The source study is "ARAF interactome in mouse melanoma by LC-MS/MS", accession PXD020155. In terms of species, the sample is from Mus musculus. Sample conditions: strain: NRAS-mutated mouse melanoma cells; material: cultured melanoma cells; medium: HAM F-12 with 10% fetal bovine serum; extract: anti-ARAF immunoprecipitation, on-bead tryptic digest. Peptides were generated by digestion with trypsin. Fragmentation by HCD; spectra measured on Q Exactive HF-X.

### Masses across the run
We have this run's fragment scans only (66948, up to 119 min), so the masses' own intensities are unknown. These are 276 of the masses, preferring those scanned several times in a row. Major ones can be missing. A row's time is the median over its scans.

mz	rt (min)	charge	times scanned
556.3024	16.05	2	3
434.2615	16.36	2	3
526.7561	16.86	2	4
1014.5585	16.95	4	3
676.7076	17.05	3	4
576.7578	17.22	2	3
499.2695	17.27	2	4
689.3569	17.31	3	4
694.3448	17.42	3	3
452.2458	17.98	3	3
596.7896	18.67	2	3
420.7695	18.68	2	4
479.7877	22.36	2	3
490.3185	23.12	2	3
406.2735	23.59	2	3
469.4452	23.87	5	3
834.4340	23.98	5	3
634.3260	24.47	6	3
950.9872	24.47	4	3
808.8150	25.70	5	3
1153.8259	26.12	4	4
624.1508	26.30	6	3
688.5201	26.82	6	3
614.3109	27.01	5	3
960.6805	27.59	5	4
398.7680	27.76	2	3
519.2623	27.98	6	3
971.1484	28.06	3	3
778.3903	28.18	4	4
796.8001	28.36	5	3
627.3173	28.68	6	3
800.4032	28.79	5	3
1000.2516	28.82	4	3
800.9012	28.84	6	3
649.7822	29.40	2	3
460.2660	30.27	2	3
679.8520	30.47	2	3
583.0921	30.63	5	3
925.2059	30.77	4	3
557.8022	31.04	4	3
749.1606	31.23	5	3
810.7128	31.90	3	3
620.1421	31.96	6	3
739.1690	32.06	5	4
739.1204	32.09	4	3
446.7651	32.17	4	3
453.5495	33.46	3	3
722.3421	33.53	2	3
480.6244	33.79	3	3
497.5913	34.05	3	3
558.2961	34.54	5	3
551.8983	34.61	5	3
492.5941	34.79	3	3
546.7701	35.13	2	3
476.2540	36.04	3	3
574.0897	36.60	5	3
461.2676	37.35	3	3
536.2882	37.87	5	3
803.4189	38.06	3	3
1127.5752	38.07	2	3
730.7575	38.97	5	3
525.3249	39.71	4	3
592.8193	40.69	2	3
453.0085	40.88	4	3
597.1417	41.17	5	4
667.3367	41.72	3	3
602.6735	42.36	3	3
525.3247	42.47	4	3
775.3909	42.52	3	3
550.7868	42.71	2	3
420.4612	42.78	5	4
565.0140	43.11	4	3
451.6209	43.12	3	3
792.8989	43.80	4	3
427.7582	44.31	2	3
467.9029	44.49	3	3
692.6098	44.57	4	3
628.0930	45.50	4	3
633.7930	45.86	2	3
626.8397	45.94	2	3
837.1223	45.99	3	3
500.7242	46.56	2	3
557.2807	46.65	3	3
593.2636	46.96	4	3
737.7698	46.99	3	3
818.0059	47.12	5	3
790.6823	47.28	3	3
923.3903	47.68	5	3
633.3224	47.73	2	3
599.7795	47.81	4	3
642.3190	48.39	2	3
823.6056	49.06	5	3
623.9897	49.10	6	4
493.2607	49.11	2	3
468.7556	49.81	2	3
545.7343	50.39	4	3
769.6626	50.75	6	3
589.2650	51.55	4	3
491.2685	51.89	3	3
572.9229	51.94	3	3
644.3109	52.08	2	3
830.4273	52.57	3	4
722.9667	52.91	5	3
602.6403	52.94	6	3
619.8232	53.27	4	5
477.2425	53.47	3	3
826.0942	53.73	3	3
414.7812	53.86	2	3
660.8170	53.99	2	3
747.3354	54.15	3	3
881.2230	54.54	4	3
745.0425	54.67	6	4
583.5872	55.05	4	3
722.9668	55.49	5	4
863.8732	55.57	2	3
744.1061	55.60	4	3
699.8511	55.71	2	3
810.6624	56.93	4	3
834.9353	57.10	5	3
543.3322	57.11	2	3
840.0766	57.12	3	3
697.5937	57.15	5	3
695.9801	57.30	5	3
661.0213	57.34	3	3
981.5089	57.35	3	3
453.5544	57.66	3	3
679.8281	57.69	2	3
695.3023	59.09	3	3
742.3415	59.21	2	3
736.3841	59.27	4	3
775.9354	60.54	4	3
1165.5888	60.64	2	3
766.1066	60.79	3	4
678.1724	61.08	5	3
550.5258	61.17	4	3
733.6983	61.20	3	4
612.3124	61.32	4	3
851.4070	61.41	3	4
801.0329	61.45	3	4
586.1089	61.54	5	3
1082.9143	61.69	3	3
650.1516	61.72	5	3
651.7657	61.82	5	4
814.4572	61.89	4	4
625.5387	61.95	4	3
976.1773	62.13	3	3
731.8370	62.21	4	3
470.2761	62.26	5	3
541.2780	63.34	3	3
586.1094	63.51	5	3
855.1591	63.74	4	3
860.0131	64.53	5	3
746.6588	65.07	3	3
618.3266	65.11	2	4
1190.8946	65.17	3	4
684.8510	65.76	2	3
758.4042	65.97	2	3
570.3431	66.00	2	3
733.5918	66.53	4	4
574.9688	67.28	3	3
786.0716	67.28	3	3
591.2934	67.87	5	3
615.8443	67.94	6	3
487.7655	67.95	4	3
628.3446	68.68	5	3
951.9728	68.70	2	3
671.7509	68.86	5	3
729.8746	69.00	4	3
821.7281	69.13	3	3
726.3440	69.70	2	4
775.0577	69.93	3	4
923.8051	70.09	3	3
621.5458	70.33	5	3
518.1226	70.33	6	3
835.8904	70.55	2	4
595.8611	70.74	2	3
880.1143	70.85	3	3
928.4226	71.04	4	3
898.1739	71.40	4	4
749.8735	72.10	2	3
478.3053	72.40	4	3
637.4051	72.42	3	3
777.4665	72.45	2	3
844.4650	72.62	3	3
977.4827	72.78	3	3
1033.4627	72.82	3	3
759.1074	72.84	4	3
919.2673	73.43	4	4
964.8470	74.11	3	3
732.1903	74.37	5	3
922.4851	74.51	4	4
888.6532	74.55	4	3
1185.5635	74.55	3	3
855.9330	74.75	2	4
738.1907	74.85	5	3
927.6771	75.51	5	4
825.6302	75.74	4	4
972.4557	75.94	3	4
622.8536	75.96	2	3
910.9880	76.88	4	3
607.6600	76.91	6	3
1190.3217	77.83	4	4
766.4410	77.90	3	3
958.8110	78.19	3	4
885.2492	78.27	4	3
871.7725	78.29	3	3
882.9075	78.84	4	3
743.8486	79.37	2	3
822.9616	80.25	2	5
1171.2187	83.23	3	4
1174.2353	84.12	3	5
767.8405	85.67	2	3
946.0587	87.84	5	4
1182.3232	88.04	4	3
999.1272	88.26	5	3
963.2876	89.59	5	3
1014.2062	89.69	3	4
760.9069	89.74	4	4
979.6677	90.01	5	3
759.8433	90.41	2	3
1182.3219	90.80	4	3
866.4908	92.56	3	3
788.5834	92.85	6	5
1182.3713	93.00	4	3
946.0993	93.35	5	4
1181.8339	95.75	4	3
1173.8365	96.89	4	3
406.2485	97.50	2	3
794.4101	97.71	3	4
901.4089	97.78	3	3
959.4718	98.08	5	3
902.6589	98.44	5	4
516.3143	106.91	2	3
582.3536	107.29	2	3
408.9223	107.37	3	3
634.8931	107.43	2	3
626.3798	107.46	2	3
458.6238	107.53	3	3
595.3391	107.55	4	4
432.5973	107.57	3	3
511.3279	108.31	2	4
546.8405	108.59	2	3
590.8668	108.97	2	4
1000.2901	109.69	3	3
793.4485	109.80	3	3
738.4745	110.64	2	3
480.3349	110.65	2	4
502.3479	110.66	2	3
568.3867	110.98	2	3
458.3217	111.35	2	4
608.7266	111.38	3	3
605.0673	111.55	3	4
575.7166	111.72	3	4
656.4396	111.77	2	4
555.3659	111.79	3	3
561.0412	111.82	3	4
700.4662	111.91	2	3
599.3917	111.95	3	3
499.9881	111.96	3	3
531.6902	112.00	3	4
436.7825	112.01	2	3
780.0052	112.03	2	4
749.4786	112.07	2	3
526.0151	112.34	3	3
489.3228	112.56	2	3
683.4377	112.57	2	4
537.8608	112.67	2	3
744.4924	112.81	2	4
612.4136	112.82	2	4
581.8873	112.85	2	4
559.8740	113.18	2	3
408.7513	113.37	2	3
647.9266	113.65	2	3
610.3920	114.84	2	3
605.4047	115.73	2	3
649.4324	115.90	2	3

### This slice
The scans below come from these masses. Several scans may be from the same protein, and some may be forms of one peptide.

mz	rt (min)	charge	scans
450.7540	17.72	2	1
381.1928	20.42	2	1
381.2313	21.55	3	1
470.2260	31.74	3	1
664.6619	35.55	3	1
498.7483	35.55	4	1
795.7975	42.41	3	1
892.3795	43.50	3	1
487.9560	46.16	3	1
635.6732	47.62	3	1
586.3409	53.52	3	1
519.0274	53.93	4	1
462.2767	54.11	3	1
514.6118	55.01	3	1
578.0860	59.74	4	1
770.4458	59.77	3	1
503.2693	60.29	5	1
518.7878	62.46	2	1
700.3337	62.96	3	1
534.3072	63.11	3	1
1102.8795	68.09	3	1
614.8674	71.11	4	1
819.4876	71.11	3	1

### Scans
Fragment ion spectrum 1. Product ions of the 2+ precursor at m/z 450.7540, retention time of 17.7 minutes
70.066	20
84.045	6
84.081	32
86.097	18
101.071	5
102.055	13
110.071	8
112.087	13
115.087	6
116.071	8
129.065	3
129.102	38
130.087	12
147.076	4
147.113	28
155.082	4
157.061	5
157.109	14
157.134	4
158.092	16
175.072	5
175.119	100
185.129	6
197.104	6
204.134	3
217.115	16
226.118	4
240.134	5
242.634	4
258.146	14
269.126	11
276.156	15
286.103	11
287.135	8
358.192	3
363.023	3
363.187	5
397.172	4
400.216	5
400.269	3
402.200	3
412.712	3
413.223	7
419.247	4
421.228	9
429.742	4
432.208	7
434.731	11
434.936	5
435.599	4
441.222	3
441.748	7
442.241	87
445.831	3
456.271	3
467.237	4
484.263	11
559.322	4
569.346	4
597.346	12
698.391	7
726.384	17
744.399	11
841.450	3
Candidates, best first:
#1 RGQAALER: 95%
Source protein: Large ribosomal subunit protein uL13 (Rpl13a, P19253)
Fragment annotation: y1 = 175.12 | y5 = 559.32 | y7 = 744.40 | b4 = 413.22 | b5 = 484.26 | b5++ = 242.63 | b6 = 597.35 | b7 = 726.38 | y1-H2O = 157.11 | y1-NH3 = 158.09 | y2-NH3 = 287.14 | y3-NH3 = 400.22 | b2-NH3 = 197.10 | b5-NH3 = 467.24 | a5 = 456.27 | a7 = 698.39 | p-H2O++ = 441.75 | p-NH3++ = 442.24 | int(AL-CO) = 157.13 | int(AL) = 185.13 | E-H2O immonium = 84.05 | L/I immonium = 86.10 | Q immonium = 101.07 | E immonium = 102.06 | R-NH3 immonium = 112.09

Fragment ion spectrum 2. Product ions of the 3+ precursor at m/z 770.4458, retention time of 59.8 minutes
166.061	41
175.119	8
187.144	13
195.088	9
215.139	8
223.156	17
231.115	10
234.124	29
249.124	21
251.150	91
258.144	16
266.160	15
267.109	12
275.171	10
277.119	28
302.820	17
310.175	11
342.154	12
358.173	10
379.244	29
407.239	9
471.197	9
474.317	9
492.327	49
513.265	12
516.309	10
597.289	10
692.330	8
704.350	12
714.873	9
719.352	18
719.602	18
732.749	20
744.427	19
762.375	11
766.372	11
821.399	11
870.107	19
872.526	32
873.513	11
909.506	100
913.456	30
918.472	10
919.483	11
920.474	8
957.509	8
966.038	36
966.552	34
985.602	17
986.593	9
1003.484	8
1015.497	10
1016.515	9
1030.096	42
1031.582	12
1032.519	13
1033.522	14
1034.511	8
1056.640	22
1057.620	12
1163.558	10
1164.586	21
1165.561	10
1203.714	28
Candidates, best first:
#1 IHKLPDTTSIFALKEVQLQK: 99%
Source protein: Cyclin-dependent kinase 16 (Cdk16, Q04735)
Fragment annotation: y2 = 275.17 | y4 = 516.31 | y6 = 744.43 | y7 = 872.53 | y8 = 985.60 | y9 = 1056.64 | y10 = 1203.71 | y16++ = 909.51 | y17++ = 966.04 | y18++ = 1030.10 | y19+++ = 732.75 | b2 = 251.15 | b3 = 379.24 | b4 = 492.33 | y2-NH3 = 258.14 | b4-H2O = 474.32 | a2 = 223.16 | int(HK) = 266.16

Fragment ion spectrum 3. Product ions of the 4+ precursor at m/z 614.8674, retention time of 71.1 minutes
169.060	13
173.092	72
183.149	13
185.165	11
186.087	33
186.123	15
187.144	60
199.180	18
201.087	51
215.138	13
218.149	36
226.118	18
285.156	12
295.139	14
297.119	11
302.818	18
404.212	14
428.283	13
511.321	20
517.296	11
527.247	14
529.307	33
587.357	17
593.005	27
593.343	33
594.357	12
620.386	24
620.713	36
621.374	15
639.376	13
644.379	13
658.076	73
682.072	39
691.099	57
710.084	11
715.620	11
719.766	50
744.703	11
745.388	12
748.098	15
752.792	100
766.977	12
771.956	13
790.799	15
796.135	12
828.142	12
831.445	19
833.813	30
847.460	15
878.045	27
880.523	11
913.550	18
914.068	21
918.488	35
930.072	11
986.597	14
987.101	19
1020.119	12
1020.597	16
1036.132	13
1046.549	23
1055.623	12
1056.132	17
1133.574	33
Candidates, best first:
#1 AEGQVLVLDGRGHLLGRLAAIVAK: 90%
Source protein: Large ribosomal subunit protein uL13 (Rpl13a, P19253)
Fragment annotation: y2 = 218.15 | y15+++ = 511.32 | y17++ = 880.52 | y17+++ = 587.36 | y18++ = 930.07 | y18+++ = 620.39 | y19+++ = 658.08 | y20++ = 1036.13 | y20+++ = 691.10 | y22+++ = 752.79 | b2 = 201.09 | a2 = 173.09 | int(GQV) = 285.16

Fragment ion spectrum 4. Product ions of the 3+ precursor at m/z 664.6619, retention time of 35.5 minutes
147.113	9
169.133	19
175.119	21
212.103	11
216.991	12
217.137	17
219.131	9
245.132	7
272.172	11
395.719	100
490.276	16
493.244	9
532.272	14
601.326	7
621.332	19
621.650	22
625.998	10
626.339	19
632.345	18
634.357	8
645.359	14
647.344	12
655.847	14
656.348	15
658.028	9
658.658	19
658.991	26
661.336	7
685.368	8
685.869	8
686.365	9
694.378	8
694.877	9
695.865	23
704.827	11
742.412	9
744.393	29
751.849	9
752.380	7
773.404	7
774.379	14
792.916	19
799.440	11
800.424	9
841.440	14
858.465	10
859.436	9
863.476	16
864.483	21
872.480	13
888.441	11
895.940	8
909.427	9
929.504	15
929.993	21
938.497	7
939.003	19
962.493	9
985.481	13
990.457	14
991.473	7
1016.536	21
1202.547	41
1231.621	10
Candidates, best first:
#1 EANIRSTSMPDSGRPAFR: 90%
Source protein: Cyclin-dependent kinase 16 (Cdk16, Q04735)
Fragment annotation: y1 = 175.12 | y4 = 490.28 | y7++ = 395.72 | y13++ = 704.83 | y17+++ = 621.65 | b8 = 859.44 | b9 = 990.46 | b11 = 1202.55 | b14++ = 751.85 | b17++ = 909.43 | y6-NH3 = 686.37 | y7-NH3 = 773.40 | y8-NH3 = 888.44 | y9-NH3 = 985.48 | y9-NH3++ = 493.24 | y14-NH3++ = 774.38 | p-H2O+++ = 658.66 | p-NH3+++ = 658.99

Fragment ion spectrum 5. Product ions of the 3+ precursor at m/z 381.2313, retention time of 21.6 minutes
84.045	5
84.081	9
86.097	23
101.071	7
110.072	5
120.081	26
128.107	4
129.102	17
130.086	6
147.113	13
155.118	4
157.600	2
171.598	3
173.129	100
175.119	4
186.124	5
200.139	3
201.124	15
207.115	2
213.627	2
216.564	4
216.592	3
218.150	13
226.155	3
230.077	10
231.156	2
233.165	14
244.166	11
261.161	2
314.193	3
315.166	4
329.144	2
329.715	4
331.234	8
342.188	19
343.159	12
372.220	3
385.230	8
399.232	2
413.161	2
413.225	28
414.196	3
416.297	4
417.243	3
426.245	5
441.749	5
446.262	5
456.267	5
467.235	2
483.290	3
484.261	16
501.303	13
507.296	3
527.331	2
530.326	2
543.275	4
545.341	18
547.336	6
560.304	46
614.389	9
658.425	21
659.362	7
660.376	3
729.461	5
Relative to scan 1, this peptide measures about 241.18 Da heavier. Recurring here: that scan's b4 and b5. Moved by the same mass: that scan's y1 to 416.30 (y3 here).
Candidates, best first:
#1 RGQAALERLK: 99%
Source protein: Large ribosomal subunit protein uL13 (Rpl13a, P19253)
Fragment annotation: y1 = 147.11 | y3 = 416.30 | y4 = 545.34 | y5 = 658.43 | y5++ = 329.72 | y6 = 729.46 | b3 = 342.19 | b3++ = 171.60 | b4 = 413.23 | b4++ = 207.12 | b5 = 484.26 | b8++ = 441.75 | y1-H2O = 129.10 | y1-NH3 = 130.09 | y3-NH3++ = 200.14 | y4-H2O = 527.33 | y8-NH3++ = 456.27 | b5-NH3 = 467.24 | a3 = 314.19 | a4 = 385.23 | int(LER) = 399.23 | E-H2O immonium = 84.05 | K-NH3 immonium = 84.08 | L/I immonium = 86.10 | Q immonium = 101.07

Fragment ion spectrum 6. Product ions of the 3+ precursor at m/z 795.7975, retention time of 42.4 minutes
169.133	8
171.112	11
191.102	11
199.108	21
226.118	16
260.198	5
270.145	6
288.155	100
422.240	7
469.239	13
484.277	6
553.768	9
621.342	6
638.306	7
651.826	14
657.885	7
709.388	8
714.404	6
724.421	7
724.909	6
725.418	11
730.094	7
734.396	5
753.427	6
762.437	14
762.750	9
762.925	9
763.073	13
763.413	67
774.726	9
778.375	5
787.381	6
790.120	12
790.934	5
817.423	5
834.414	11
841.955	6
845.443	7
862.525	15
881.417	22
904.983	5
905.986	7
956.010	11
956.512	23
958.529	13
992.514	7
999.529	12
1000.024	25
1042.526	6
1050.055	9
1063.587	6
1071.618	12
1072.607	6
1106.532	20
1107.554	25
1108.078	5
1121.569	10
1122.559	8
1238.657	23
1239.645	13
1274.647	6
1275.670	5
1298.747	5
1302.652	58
Candidates, best first:
#1 VLHRDLKPQNLLINERGELK: 90%
Source protein: Cyclin-dependent kinase 16 (Cdk16, Q04735) (or a close relative)
Fragment annotation: y2 = 260.20 | y7 = 845.44 | y8 = 958.53 | y9 = 1071.62 | y11 = 1298.75 | y13++ = 762.44 | b5 = 621.34 | b7 = 862.53 | b11++ = 657.89 | b18++ = 1063.59 | y13-H2O++ = 753.43 | p-NH3+++ = 790.12
Looks chimeric with: GGKPEPPAM[+15.9949]PQPVPTA/2 at m/z 795.40, with y2 = 191.10 | y3 = 288.16 | b5 = 469.24 | y5 = 484.28 | y7 = 709.39 | b9 = 881.42 | b11 = 1106.53 | y11 = 1121.57 | b13 = 1302.65

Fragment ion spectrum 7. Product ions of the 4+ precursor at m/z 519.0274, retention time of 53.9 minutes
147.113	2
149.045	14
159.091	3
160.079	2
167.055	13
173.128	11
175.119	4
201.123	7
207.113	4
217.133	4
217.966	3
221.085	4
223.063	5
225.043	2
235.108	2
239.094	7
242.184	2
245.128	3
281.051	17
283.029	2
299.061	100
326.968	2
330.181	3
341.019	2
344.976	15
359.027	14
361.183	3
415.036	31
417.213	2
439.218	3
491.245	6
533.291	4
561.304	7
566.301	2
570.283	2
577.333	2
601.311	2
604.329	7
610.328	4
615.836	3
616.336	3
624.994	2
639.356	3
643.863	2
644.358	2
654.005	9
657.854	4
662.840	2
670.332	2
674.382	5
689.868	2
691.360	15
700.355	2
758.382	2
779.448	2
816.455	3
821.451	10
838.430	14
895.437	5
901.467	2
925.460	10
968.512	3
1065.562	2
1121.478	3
Candidates, best first:
#1 ISAEDARKHPFFLSLGER: 99%
Source protein: Cyclin-dependent kinase 16 (Cdk16, Q04735)
Fragment annotation: y1 = 175.12 | y3 = 361.18 | y5 = 561.30 | y6 = 674.38 | y7 = 821.45 | y8 = 968.51 | y9 = 1065.56 | y9++ = 533.29 | y13++ = 779.45 | y15++ = 901.47 | y15+++ = 601.31 | y16+++ = 624.99 | y17+++ = 654.01 | b2 = 201.12 | b12++ = 700.36 | b12-H2O++ = 691.36 | a2 = 173.13

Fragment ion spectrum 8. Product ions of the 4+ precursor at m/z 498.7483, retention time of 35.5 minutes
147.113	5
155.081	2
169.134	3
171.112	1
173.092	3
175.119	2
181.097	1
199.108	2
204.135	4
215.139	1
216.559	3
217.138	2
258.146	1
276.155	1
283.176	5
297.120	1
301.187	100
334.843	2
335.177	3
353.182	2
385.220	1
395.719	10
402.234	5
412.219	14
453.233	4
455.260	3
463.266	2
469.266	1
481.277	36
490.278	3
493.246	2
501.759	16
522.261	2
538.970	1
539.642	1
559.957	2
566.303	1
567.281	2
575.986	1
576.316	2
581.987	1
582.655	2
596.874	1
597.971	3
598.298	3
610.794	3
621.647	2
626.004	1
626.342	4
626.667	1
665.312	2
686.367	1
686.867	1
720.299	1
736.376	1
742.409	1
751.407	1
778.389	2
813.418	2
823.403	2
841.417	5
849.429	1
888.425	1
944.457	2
The same neutral mass as scan 4, at another charge and at about the same time. The peaks in common include scan 4's y1, y4, y7++ and y17+++.
Candidates, best first:
#1 EANIRSTSMPDSGRPAFR: 99%
Source protein: Cyclin-dependent kinase 16 (Cdk16, Q04735)
Fragment annotation: y1 = 175.12 | y4 = 490.28 | y7++ = 395.72 | y8++ = 453.23 | y9++ = 501.76 | y9+++ = 334.84 | y10++ = 567.28 | y11++ = 610.79 | y14+++ = 522.26 | y15+++ = 559.96 | y16+++ = 597.97 | y17+++ = 621.65 | y6-NH3 = 686.37 | y8-NH3 = 888.43 | y9-NH3++ = 493.25 | b3-H2O = 297.12 | b5-H2O = 566.30 | b8-H2O = 841.42 | a2 = 173.09

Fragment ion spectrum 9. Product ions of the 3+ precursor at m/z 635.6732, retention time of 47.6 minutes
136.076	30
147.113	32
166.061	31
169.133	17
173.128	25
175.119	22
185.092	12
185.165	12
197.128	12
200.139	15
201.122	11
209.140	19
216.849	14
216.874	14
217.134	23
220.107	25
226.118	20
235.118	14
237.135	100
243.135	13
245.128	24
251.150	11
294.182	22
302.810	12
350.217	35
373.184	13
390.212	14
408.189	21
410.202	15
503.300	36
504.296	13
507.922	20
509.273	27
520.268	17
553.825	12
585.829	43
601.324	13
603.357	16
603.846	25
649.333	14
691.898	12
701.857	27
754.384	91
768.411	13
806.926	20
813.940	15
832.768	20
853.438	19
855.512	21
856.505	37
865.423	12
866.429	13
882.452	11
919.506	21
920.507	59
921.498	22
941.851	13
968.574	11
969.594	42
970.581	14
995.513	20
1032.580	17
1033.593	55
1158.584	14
Candidates, best first:
#1 FNKIPFYLQPHASSGAK: 99%
Source protein: WD repeat-containing protein 48 (Wdr48, Q8BH57)
Fragment annotation: y1 = 147.11 | y6 = 520.27 | y8 = 754.38 | y9 = 882.45 | y10 = 995.51 | y11 = 1158.58 | y13++ = 701.86 | b3 = 390.21 | b4 = 503.30 | y2-H2O = 200.14 | y2-NH3 = 201.12 | y9-NH3 = 865.42 | y15-NH3++ = 813.94 | b3-NH3 = 373.18 | b14-H2O++ = 806.93 | int(PFY) = 408.19 | int(PFYLQ) = 649.33 | Y immonium = 136.08 | y9-NH3 iso1 = 866.43

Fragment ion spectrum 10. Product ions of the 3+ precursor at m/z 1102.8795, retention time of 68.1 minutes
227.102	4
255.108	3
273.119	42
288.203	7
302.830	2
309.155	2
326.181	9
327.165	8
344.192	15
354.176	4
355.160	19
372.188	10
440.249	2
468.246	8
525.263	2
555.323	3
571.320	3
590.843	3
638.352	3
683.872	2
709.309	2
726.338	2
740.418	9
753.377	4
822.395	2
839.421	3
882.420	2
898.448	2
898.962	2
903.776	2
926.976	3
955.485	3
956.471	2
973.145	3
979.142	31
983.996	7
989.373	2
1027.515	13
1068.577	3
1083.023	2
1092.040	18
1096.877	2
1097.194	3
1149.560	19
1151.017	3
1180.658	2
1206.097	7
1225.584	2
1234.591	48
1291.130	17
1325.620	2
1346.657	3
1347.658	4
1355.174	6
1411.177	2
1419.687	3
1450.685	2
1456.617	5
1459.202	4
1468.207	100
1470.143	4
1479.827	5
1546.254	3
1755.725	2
Candidates, best first:
#1 TNGVPEQIGLDESGGGGGSDLGEAPTRIAPGELR: 99%
Source protein: Cyclin-dependent kinase 16 (Cdk16, Q04735)
Fragment annotation: y2 = 288.20 | y5 = 571.32 | y10++ = 555.32 | y11 = 1180.66 | y11++ = 590.84 | y13++ = 683.87 | y14 = 1479.83 | y14++ = 740.42 | y19++ = 926.98 | y20++ = 955.49 | y21++ = 984.00 | y22++ = 1027.52 | y23++ = 1092.04 | y24++ = 1149.56 | y25++ = 1206.10 | y26++ = 1234.59 | y27++ = 1291.13 | y28++ = 1355.17 | y29++ = 1419.69 | y30++ = 1468.21 | y32++ = 1546.25 | b3 = 273.12 | b4 = 372.19 | b7 = 726.34 | b8 = 839.42 | y23-H2O++ = 1083.02 | y26-H2O++ = 1225.58 | y28-NH3++ = 1346.66 | y29-NH3++ = 1411.18 | y30-H2O++ = 1459.20 | b3-H2O = 255.11 | b4-H2O = 354.18 | b4-NH3 = 355.16 | b7-NH3 = 709.31 | b8-NH3 = 822.40 | a4 = 344.19 | p-H2O+++ = 1096.88 | p-NH3+++ = 1097.19 | int(PE) = 227.10 | int(PEQI) = 468.25 | int(PEQIG) = 525.26 | int(PEQIGL) = 638.35

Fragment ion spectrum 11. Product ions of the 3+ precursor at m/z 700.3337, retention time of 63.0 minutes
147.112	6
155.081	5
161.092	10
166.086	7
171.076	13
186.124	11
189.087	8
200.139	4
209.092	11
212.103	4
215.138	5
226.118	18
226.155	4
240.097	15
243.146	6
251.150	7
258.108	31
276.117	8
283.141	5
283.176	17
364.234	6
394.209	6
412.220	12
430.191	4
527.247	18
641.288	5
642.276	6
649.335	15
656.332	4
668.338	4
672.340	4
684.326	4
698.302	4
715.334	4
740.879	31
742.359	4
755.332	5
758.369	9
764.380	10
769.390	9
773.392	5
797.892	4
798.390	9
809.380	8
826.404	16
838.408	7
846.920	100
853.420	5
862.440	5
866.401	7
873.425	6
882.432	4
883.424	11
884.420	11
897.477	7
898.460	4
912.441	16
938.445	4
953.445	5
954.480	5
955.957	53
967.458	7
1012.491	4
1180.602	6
Candidates, best first:
#1 STSMPDSGRPAFRVVDTEF: 90%
Source protein: Cyclin-dependent kinase 16 (Cdk16, Q04735)
Fragment annotation: y1 = 166.09 | y10 = 1180.60 | y13++ = 740.88 | y14++ = 798.39 | y15++ = 846.92 | y16++ = 912.44 | y17++ = 955.96 | b2 = 189.09 | b3 = 276.12 | b18++ = 967.46 | y15-NH3++ = 838.41 | b2-H2O = 171.08 | b3-H2O = 258.11 | a2 = 161.09

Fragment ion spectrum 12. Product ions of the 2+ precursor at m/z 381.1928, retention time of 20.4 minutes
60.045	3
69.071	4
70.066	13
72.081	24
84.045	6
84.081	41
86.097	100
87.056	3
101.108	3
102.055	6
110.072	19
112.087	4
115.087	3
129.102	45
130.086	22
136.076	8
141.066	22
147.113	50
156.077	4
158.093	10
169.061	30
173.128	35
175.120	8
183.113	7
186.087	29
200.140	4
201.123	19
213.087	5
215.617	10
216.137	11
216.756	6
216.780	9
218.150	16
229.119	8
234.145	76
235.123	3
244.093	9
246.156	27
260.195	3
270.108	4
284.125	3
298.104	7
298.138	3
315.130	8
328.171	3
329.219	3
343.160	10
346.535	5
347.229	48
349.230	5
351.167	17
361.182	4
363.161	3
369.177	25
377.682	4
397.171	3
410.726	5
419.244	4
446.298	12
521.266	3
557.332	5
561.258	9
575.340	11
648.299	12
Candidates, best first:
#1 ISAEDAR: 95%
Source protein: Cyclin-dependent kinase 16 (Cdk16, Q04735)
Fragment annotation: y1 = 175.12 | y2 = 246.16 | y3 = 361.18 | y5 = 561.26 | y6 = 648.30 | b2 = 201.12 | y1-NH3 = 158.09 | b2-H2O = 183.11 | a2 = 173.13 | S immonium = 60.05 | E-H2O immonium = 84.05 | L/I immonium = 86.10 | E immonium = 102.06 | R-NH3 immonium = 112.09

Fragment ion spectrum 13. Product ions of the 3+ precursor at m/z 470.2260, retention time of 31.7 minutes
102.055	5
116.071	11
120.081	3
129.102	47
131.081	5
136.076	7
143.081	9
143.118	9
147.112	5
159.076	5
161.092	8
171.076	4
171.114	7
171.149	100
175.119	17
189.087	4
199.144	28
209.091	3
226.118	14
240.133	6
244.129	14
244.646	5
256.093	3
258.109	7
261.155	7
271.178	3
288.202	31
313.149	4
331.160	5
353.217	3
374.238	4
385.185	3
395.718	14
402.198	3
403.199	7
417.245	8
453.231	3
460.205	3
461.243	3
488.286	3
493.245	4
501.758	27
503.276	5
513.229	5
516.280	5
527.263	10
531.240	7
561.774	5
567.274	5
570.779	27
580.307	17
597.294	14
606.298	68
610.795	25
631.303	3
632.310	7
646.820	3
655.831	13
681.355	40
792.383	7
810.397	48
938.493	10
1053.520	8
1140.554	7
Against scan 8, the neutral mass is about 583.31 Da lighter. Recurring here: that scan's y1, y7++, y8++, y9++, y10++ and y11++.
Candidates, best first:
#1 STSMPDSGRPAFR: 99%
Source protein: Cyclin-dependent kinase 16 (Cdk16, Q04735)
Fragment annotation: y1 = 175.12 | y7++ = 395.72 | y8++ = 453.23 | y9++ = 501.76 | y10++ = 567.27 | y11++ = 610.80 | b2 = 189.09 | y9-NH3++ = 493.25 | b2-H2O = 171.08 | b3-H2O = 258.11 | a2 = 161.09 | F immonium = 120.08

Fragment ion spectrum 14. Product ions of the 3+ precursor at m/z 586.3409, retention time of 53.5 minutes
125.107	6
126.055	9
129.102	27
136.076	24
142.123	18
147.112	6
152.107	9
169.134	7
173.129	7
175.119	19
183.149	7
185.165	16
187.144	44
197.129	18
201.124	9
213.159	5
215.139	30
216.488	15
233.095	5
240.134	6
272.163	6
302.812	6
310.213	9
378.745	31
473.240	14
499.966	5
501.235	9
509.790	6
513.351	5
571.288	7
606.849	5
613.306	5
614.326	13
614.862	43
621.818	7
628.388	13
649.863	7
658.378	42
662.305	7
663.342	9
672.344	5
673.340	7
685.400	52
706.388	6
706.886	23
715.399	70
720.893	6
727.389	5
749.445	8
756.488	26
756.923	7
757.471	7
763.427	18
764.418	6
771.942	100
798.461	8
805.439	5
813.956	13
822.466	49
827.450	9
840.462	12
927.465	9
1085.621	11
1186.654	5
Candidates, best first:
#1 LTLNSPIFDKPLSRR: 99%
Source protein: Cyclin-dependent kinase 16 (Cdk16, Q04735)
Fragment annotation: y1 = 175.12 | y5 = 628.39 | y6 = 756.49 | y6++ = 378.75 | y8++ = 509.79 | y10++ = 614.86 | y11++ = 658.38 | y12++ = 715.40 | y13++ = 771.94 | y14++ = 822.47 | b2 = 215.14 | y11-NH3++ = 649.86 | y12-H2O++ = 706.39 | y12-NH3++ = 706.89 | y13-NH3++ = 763.43 | y14-NH3++ = 813.96 | b2-H2O = 197.13 | b3-H2O = 310.21 | a2 = 187.14 | int(LS-CO) = 173.13 | int(LS) = 201.12 | int(PIFD) = 473.24

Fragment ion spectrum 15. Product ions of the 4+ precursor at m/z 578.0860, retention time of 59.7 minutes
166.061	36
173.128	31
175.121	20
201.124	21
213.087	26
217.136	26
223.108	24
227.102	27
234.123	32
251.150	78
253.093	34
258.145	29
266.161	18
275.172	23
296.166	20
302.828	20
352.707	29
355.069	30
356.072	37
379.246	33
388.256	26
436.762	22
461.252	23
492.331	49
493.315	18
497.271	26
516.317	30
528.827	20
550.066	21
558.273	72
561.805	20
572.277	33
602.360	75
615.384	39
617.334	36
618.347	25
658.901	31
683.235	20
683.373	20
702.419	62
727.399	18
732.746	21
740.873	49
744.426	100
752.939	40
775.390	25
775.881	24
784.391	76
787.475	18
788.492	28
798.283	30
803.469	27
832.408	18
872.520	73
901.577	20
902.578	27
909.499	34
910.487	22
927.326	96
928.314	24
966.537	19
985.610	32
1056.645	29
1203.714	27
The same neutral mass as scan 2, in a different charge state and at about the same time. The peaks in common include scan 2's y4, y6, y7, y8, y9, y10, y16++ and y19+++.
Candidates, best first:
#1 IHKLPDTTSIFALKEVQLQK: 99%
Source protein: Cyclin-dependent kinase 16 (Cdk16, Q04735)
Fragment annotation: y2 = 275.17 | y3 = 388.26 | y4 = 516.32 | y5 = 615.38 | y6 = 744.43 | y7 = 872.52 | y7++ = 436.76 | y8 = 985.61 | y9 = 1056.65 | y9++ = 528.83 | y10 = 1203.71 | y10++ = 602.36 | y11++ = 658.90 | y12++ = 702.42 | y13++ = 752.94 | y14++ = 803.47 | y16++ = 909.50 | y19+++ = 732.75 | b2 = 251.15 | b3 = 379.25 | b4 = 492.33 | b6++ = 352.71 | b9++ = 497.27 | y2-NH3 = 258.15 | y6-NH3 = 727.40 | b11-H2O++ = 618.35 | int(SI-CO) = 173.13 | int(SI) = 201.12 | int(PD) = 213.09 | int(HK) = 266.16

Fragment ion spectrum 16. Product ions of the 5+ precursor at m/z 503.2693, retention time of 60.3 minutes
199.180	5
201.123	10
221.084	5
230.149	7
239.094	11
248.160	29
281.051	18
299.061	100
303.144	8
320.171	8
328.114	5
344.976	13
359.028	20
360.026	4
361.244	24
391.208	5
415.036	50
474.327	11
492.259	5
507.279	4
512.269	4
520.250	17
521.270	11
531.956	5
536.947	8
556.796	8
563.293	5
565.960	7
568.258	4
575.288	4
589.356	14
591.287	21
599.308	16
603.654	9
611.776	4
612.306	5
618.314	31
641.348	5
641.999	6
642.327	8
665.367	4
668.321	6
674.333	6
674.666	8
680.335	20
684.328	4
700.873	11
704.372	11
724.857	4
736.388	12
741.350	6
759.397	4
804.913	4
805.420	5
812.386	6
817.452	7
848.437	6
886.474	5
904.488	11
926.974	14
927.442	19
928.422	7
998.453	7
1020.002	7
Candidates, best first:
#1 YRAEALLSHAPRLDSDGADLLTK: 99%
Source protein: Cyclin-dependent kinase 16 (Cdk16, Q04735)
Fragment annotation: y2 = 248.16 | y3 = 361.24 | y4 = 474.33 | y5 = 589.36 | y13++ = 700.87 | y14++ = 736.39 | y15++ = 804.91 | y15+++ = 536.95 | y16++ = 848.44 | y16+++ = 565.96 | y17+++ = 603.65 | y18+++ = 641.35 | b2 = 320.17 | b3 = 391.21 | b4 = 520.25 | b5 = 591.29 | b6 = 704.37 | b7 = 817.45 | b8 = 904.49 | b10++ = 556.80 | b14+++ = 531.96 | b16+++ = 599.31 | b17++ = 926.97 | b17+++ = 618.31 | b18+++ = 642.00 | b19++ = 1020.00 | b19+++ = 680.34 | y2-H2O = 230.15 | b2-NH3 = 303.14 | b8-H2O = 886.47 | b9-H2O++ = 512.27 | a4 = 492.26 | a5 = 563.29 | int(LS) = 201.12 | int(PRLDSD) = 684.33 | y15++ iso1 = 805.42

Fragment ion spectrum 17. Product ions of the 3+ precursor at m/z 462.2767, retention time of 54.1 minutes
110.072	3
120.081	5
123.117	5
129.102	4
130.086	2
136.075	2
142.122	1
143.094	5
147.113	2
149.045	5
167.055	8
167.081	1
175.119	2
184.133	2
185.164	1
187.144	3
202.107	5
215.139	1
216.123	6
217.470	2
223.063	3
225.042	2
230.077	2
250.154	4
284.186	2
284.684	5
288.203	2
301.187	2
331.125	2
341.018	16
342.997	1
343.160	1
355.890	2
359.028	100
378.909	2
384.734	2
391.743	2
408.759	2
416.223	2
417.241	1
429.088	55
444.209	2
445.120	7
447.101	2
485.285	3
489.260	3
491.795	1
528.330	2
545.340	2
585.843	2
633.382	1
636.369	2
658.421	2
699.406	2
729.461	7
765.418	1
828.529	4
Candidates, best first:
#1 LTDNLVALKEIR: 90%
Source protein: Cyclin-dependent kinase 16 (Cdk16, Q04735)
Fragment annotation: y1 = 175.12 | y2 = 288.20 | y3 = 417.24 | y4 = 545.34 | y5 = 658.42 | y6 = 729.46 | y7 = 828.53 | y9++ = 528.33 | y10++ = 585.84 | y11++ = 636.37 | b2 = 215.14 | b4 = 444.21 | a2 = 187.14

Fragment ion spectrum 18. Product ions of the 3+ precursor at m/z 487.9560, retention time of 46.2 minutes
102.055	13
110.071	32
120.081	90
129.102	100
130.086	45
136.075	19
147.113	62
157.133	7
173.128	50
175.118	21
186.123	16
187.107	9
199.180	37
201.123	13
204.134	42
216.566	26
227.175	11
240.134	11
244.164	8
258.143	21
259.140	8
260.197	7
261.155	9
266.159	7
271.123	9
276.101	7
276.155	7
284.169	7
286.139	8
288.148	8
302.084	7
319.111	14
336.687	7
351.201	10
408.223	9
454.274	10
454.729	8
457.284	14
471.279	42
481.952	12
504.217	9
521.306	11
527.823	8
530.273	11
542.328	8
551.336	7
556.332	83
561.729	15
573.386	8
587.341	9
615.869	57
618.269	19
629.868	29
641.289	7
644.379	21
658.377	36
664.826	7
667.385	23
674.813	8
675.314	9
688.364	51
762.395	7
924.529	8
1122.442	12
Candidates, best first:
#1 LRRVSLSEIGFGK: 90%
Source protein: Cyclin-dependent kinase 16 (Cdk16, Q04735)
Fragment annotation: y1 = 147.11 | y2 = 204.13 | y3 = 351.20 | y4 = 408.22 | y5 = 521.31 | y5++ = 261.16 | b8++ = 471.28 | b9++ = 527.82 | b10++ = 556.33 | b11++ = 629.87 | b12++ = 658.38 | y1-H2O = 129.10 | y1-NH3 = 130.09 | y2-H2O = 186.12 | y2-NH3 = 187.11 | b8-NH3 = 924.53 | p-H2O+++ = 481.95 | E immonium = 102.06 | F immonium = 120.08

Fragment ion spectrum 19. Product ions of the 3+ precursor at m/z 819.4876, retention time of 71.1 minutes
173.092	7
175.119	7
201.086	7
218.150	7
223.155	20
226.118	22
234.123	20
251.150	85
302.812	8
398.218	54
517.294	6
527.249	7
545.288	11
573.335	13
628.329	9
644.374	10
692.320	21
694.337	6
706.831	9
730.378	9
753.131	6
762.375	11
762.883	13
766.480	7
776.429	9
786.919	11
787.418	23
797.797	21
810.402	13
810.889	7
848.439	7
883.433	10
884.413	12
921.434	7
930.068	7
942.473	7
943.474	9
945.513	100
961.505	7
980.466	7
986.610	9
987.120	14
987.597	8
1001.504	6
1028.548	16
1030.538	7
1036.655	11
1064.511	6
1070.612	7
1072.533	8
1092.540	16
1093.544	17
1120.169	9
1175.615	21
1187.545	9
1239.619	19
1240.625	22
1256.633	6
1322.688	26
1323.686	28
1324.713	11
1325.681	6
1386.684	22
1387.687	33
Same neutral mass as scan 3, in a different charge state and at about the same time. Recurring here: scan 3's b2, y2 and y18++.
Candidates, best first:
#1 AEGQVLVLDGRGHLLGRLAAIVAK: 90%
Source protein: Large ribosomal subunit protein uL13 (Rpl13a, P19253)
Fragment annotation: y2 = 218.15 | y15++ = 766.48 | y18++ = 930.07 | y19++ = 986.61 | b2 = 201.09 | b21++ = 1070.61 | a2 = 173.09 | y19++ iso1 = 987.12

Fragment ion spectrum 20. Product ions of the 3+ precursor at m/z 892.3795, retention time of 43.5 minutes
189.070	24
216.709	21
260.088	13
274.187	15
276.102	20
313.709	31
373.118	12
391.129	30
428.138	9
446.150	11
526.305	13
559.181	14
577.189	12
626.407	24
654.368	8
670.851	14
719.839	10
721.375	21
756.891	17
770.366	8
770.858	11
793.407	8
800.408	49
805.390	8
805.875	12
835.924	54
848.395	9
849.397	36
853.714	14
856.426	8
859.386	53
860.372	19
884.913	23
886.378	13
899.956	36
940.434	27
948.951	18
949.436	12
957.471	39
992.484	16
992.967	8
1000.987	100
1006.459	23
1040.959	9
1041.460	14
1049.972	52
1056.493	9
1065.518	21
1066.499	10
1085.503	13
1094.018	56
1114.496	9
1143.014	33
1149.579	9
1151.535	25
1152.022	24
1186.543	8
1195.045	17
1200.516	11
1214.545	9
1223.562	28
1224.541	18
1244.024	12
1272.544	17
Candidates, best first:
#1 MGSDGESDQASATSSDEVQS[+79.9663]PVRVR: 95%
Source protein: Cyclin-dependent kinase 16 (Cdk16, Q04735)
Fragment annotation: y2 = 274.19 | y5 = 626.41 | y5++ = 313.71 | y6 = 793.41 | y9 = 1149.58 | y12++ = 719.84 | y13++ = 770.37 | y14++ = 805.88 | y15++ = 849.40 | y16++ = 884.91 | y17++ = 948.95 | y18++ = 1006.46 | y19++ = 1049.97 | y20++ = 1114.50 | y21++ = 1143.01 | y22++ = 1200.52 | y23++ = 1244.02 | y24++ = 1272.54 | b2 = 189.07 | b3 = 276.10 | b4 = 391.13 | b6 = 577.19 | y9-H3PO4++ = 526.31 | y12-H3PO4++ = 670.85 | y13-H3PO4++ = 721.38 | y14-H3PO4++ = 756.89 | y15-H3PO4++ = 800.41 | y16-H3PO4++ = 835.92 | y17-H3PO4++ = 899.96 | y17-NH3++ = 940.43 | y18-H3PO4++ = 957.47 | y19-H3PO4++ = 1000.99 | y19-H2O++ = 1040.96 | y19-NH3++ = 1041.46 | y20-H3PO4++ = 1065.52 | y21-H3PO4++ = 1094.02 | y22-H3PO4++ = 1151.54 | y23-H3PO4++ = 1195.05 | y24-H3PO4++ = 1223.56 | b4-H2O = 373.12 | b6-H2O = 559.18 | p-H2O+++ = 886.38 | int(GSD) = 260.09

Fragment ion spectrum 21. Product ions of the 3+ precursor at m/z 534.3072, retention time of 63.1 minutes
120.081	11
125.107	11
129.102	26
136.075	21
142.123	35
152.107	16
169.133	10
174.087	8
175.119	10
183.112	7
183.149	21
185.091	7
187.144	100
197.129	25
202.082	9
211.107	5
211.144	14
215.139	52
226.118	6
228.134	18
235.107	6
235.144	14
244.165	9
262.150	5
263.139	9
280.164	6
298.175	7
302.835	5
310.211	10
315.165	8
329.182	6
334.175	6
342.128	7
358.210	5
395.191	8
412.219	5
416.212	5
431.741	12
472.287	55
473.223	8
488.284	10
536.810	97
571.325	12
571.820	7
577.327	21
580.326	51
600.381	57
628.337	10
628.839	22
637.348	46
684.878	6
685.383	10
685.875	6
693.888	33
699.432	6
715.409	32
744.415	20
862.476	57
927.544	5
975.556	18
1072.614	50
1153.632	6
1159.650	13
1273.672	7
Compared with scan 14, this peptide measures about 156.10 Da lighter. The peaks in common include scan 14's b2 and y1. Shifted by that mass, divided by the ion's charge: scan 14's y5 to 472.29 (y4 here), y6 to 600.38 (y5 here), y8++ to 431.74 (y7++ here), y10++ to 536.81 (y9++ here), y11++ to 580.33 (y10++ here).
Candidates, best first:
#1 LTLNSPIFDKPLSR: 99%
Source protein: Cyclin-dependent kinase 16 (Cdk16, Q04735)
Fragment annotation: y1 = 175.12 | y2 = 262.15 | y4 = 472.29 | y5 = 600.38 | y6 = 715.41 | y6++ = 358.21 | y7 = 862.48 | y7++ = 431.74 | y8 = 975.56 | y8++ = 488.28 | y9 = 1072.61 | y9++ = 536.81 | y10 = 1159.65 | y10++ = 580.33 | y11++ = 637.35 | y12++ = 693.89 | y13++ = 744.42 | b2 = 215.14 | y4-NH3++ = 228.13 | y10-H2O++ = 571.33 | y11-H2O++ = 628.34 | y11-NH3++ = 628.84 | y12-H2O++ = 684.88 | b2-H2O = 197.13 | b3-H2O = 310.21 | a2 = 187.14 | int(NS-CO) = 174.09 | int(PI-CO) = 183.15 | int(SP) = 185.09 | int(NS) = 202.08 | int(PI) = 211.14 | int(SPI-H2O) = 280.16 | int(SPI) = 298.18 | int(LNS) = 315.17 | int(TLN) = 329.18 | int(LNSP) = 412.22 | int(TLNS) = 416.21 | F immonium = 120.08

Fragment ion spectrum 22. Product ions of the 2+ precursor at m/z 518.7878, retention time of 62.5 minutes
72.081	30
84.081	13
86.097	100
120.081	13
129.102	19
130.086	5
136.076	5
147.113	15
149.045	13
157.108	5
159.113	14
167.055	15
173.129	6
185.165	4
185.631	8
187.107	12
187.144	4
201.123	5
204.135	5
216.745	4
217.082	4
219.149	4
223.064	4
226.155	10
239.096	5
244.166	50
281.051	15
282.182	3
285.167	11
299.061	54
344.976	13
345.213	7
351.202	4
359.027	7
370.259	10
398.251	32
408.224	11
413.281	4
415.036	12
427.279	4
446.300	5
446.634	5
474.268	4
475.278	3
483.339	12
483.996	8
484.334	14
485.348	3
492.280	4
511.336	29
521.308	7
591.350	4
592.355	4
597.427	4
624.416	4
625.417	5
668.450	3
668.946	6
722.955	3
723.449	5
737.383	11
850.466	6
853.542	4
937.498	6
Compared with scan 18, the neutral mass is about 425.29 Da lighter. Recurring here: that scan's y1, y2, y3, y4 and y5.
Candidates, best first:
#1 VSLSEIGFGK: 99%
Source protein: Cyclin-dependent kinase 16 (Cdk16, Q04735)
Fragment annotation: y1 = 147.11 | y2 = 204.14 | y3 = 351.20 | y4 = 408.22 | y5 = 521.31 | y7 = 737.38 | y8 = 850.47 | y9 = 937.50 | b2 = 187.11 | y1-H2O = 129.10 | y1-NH3 = 130.09 | b3-H2O = 282.18 | a2 = 159.11 | V immonium = 72.08 | K-NH3 immonium = 84.08 | L/I immonium = 86.10 | F immonium = 120.08
Looks chimeric with: RQILLPFRKPLIVFTPK/4 at m/z 517.33, with y2 = 244.17 | b2 = 285.17 | y3 = 345.21 | b3 = 398.25 | y4 = 492.28 | b4 = 511.34 | y5 = 591.35 | b5 = 624.42

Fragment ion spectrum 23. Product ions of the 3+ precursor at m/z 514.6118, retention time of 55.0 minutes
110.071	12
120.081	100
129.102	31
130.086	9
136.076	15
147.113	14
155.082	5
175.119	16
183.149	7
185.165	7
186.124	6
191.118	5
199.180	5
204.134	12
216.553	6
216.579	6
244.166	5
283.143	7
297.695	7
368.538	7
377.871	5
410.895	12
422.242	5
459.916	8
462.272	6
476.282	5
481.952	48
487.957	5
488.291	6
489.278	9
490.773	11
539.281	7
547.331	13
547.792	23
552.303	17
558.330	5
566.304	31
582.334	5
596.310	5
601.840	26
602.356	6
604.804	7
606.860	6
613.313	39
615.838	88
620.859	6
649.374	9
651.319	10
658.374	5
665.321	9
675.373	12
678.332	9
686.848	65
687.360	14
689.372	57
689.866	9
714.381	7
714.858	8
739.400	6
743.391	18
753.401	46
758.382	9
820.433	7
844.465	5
Relative to scan 18, this peptide measures about 79.97 Da heavier. The peaks in common include that scan's y1 and y2. Shifted by that mass, divided by the ion's charge: scan 18's b10++ to 596.31.
Candidates, best first:
#1 LRRVS[+79.9663]LSEIGFGK: 70%
#2 LRRVSLS[+79.9663]EIGFGK: 20%
Positional isomers that this scan does not fully resolve.
Source protein: Cyclin-dependent kinase 16 (Cdk16, Q04735)
Fragment annotation, assuming the first: y1 = 147.11 | y2 = 204.13 | y12++ = 714.86 | b10++ = 596.31 | y1-H2O = 129.10 | y1-NH3 = 130.09 | y2-H2O = 186.12 | b5-H3PO4++ = 297.70 | b8-H3PO4++ = 462.27 | b10-H3PO4++ = 547.33 | b11-H3PO4++ = 620.86 | b12-H3PO4++ = 649.37 | p-H3PO4+++ = 481.95 | F immonium = 120.08

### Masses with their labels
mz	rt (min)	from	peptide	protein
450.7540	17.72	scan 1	RGQAALER	Rpl13a
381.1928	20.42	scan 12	ISAEDAR	Cdk16
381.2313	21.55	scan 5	RGQAALERLK	Rpl13a
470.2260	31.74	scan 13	STSMPDSGRPAFR	Cdk16
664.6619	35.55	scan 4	EANIRSTSMPDSGRPAFR	Cdk16
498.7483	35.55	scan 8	EANIRSTSMPDSGRPAFR	Cdk16
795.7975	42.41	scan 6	VLHRDLKPQNLLINERGELK	Cdk16 (or a close relative)
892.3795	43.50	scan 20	MGSDGESDQASATSSDEVQS[+79.9663]PVRVR	Cdk16
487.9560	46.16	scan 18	LRRVSLSEIGFGK	Cdk16
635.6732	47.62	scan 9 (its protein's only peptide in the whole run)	FNKIPFYLQPHASSGAK	Wdr48 (rests on one peptide)
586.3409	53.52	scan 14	LTLNSPIFDKPLSRR	Cdk16
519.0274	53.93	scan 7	ISAEDARKHPFFLSLGER	Cdk16
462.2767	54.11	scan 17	LTDNLVALKEIR	Cdk16
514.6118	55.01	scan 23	LRRVS[+79.9663]LSEIGFGK (site uncertain)	Cdk16
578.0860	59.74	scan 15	IHKLPDTTSIFALKEVQLQK	Cdk16
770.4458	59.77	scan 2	IHKLPDTTSIFALKEVQLQK	Cdk16
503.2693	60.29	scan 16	YRAEALLSHAPRLDSDGADLLTK	Cdk16
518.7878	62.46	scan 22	VSLSEIGFGK	Cdk16
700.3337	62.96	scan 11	STSMPDSGRPAFRVVDTEF	Cdk16
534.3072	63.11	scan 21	LTLNSPIFDKPLSR	Cdk16
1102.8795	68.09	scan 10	TNGVPEQIGLDESGGGGGSDLGEAPTRIAPGELR	Cdk16
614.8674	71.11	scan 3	AEGQVLVLDGRGHLLGRLAAIVAK	Rpl13a
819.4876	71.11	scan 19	AEGQVLVLDGRGHLLGRLAAIVAK	Rpl13a

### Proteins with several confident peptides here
- Scans 1, 3, 5 and 19: 3 peptides of Large ribosomal subunit protein uL13 (Rpl13a, P19253). These scans cover residues 2-25 and 94-103 of its 203 residues.
- Scans 2, 4, 6, 7, 8, 10, 11, 12, 13, 14, 15, 16, 17, 18, 20, 21, 22 and 23: 15 peptides of Cyclin-dependent kinase 16 (Cdk16, Q04735). These scans cover residues 24-57, 76-100, 134-161, 186-197, 282-301, 403-425 and 435-496 of its 496 residues. 1 of the peptides could also come from a close relative.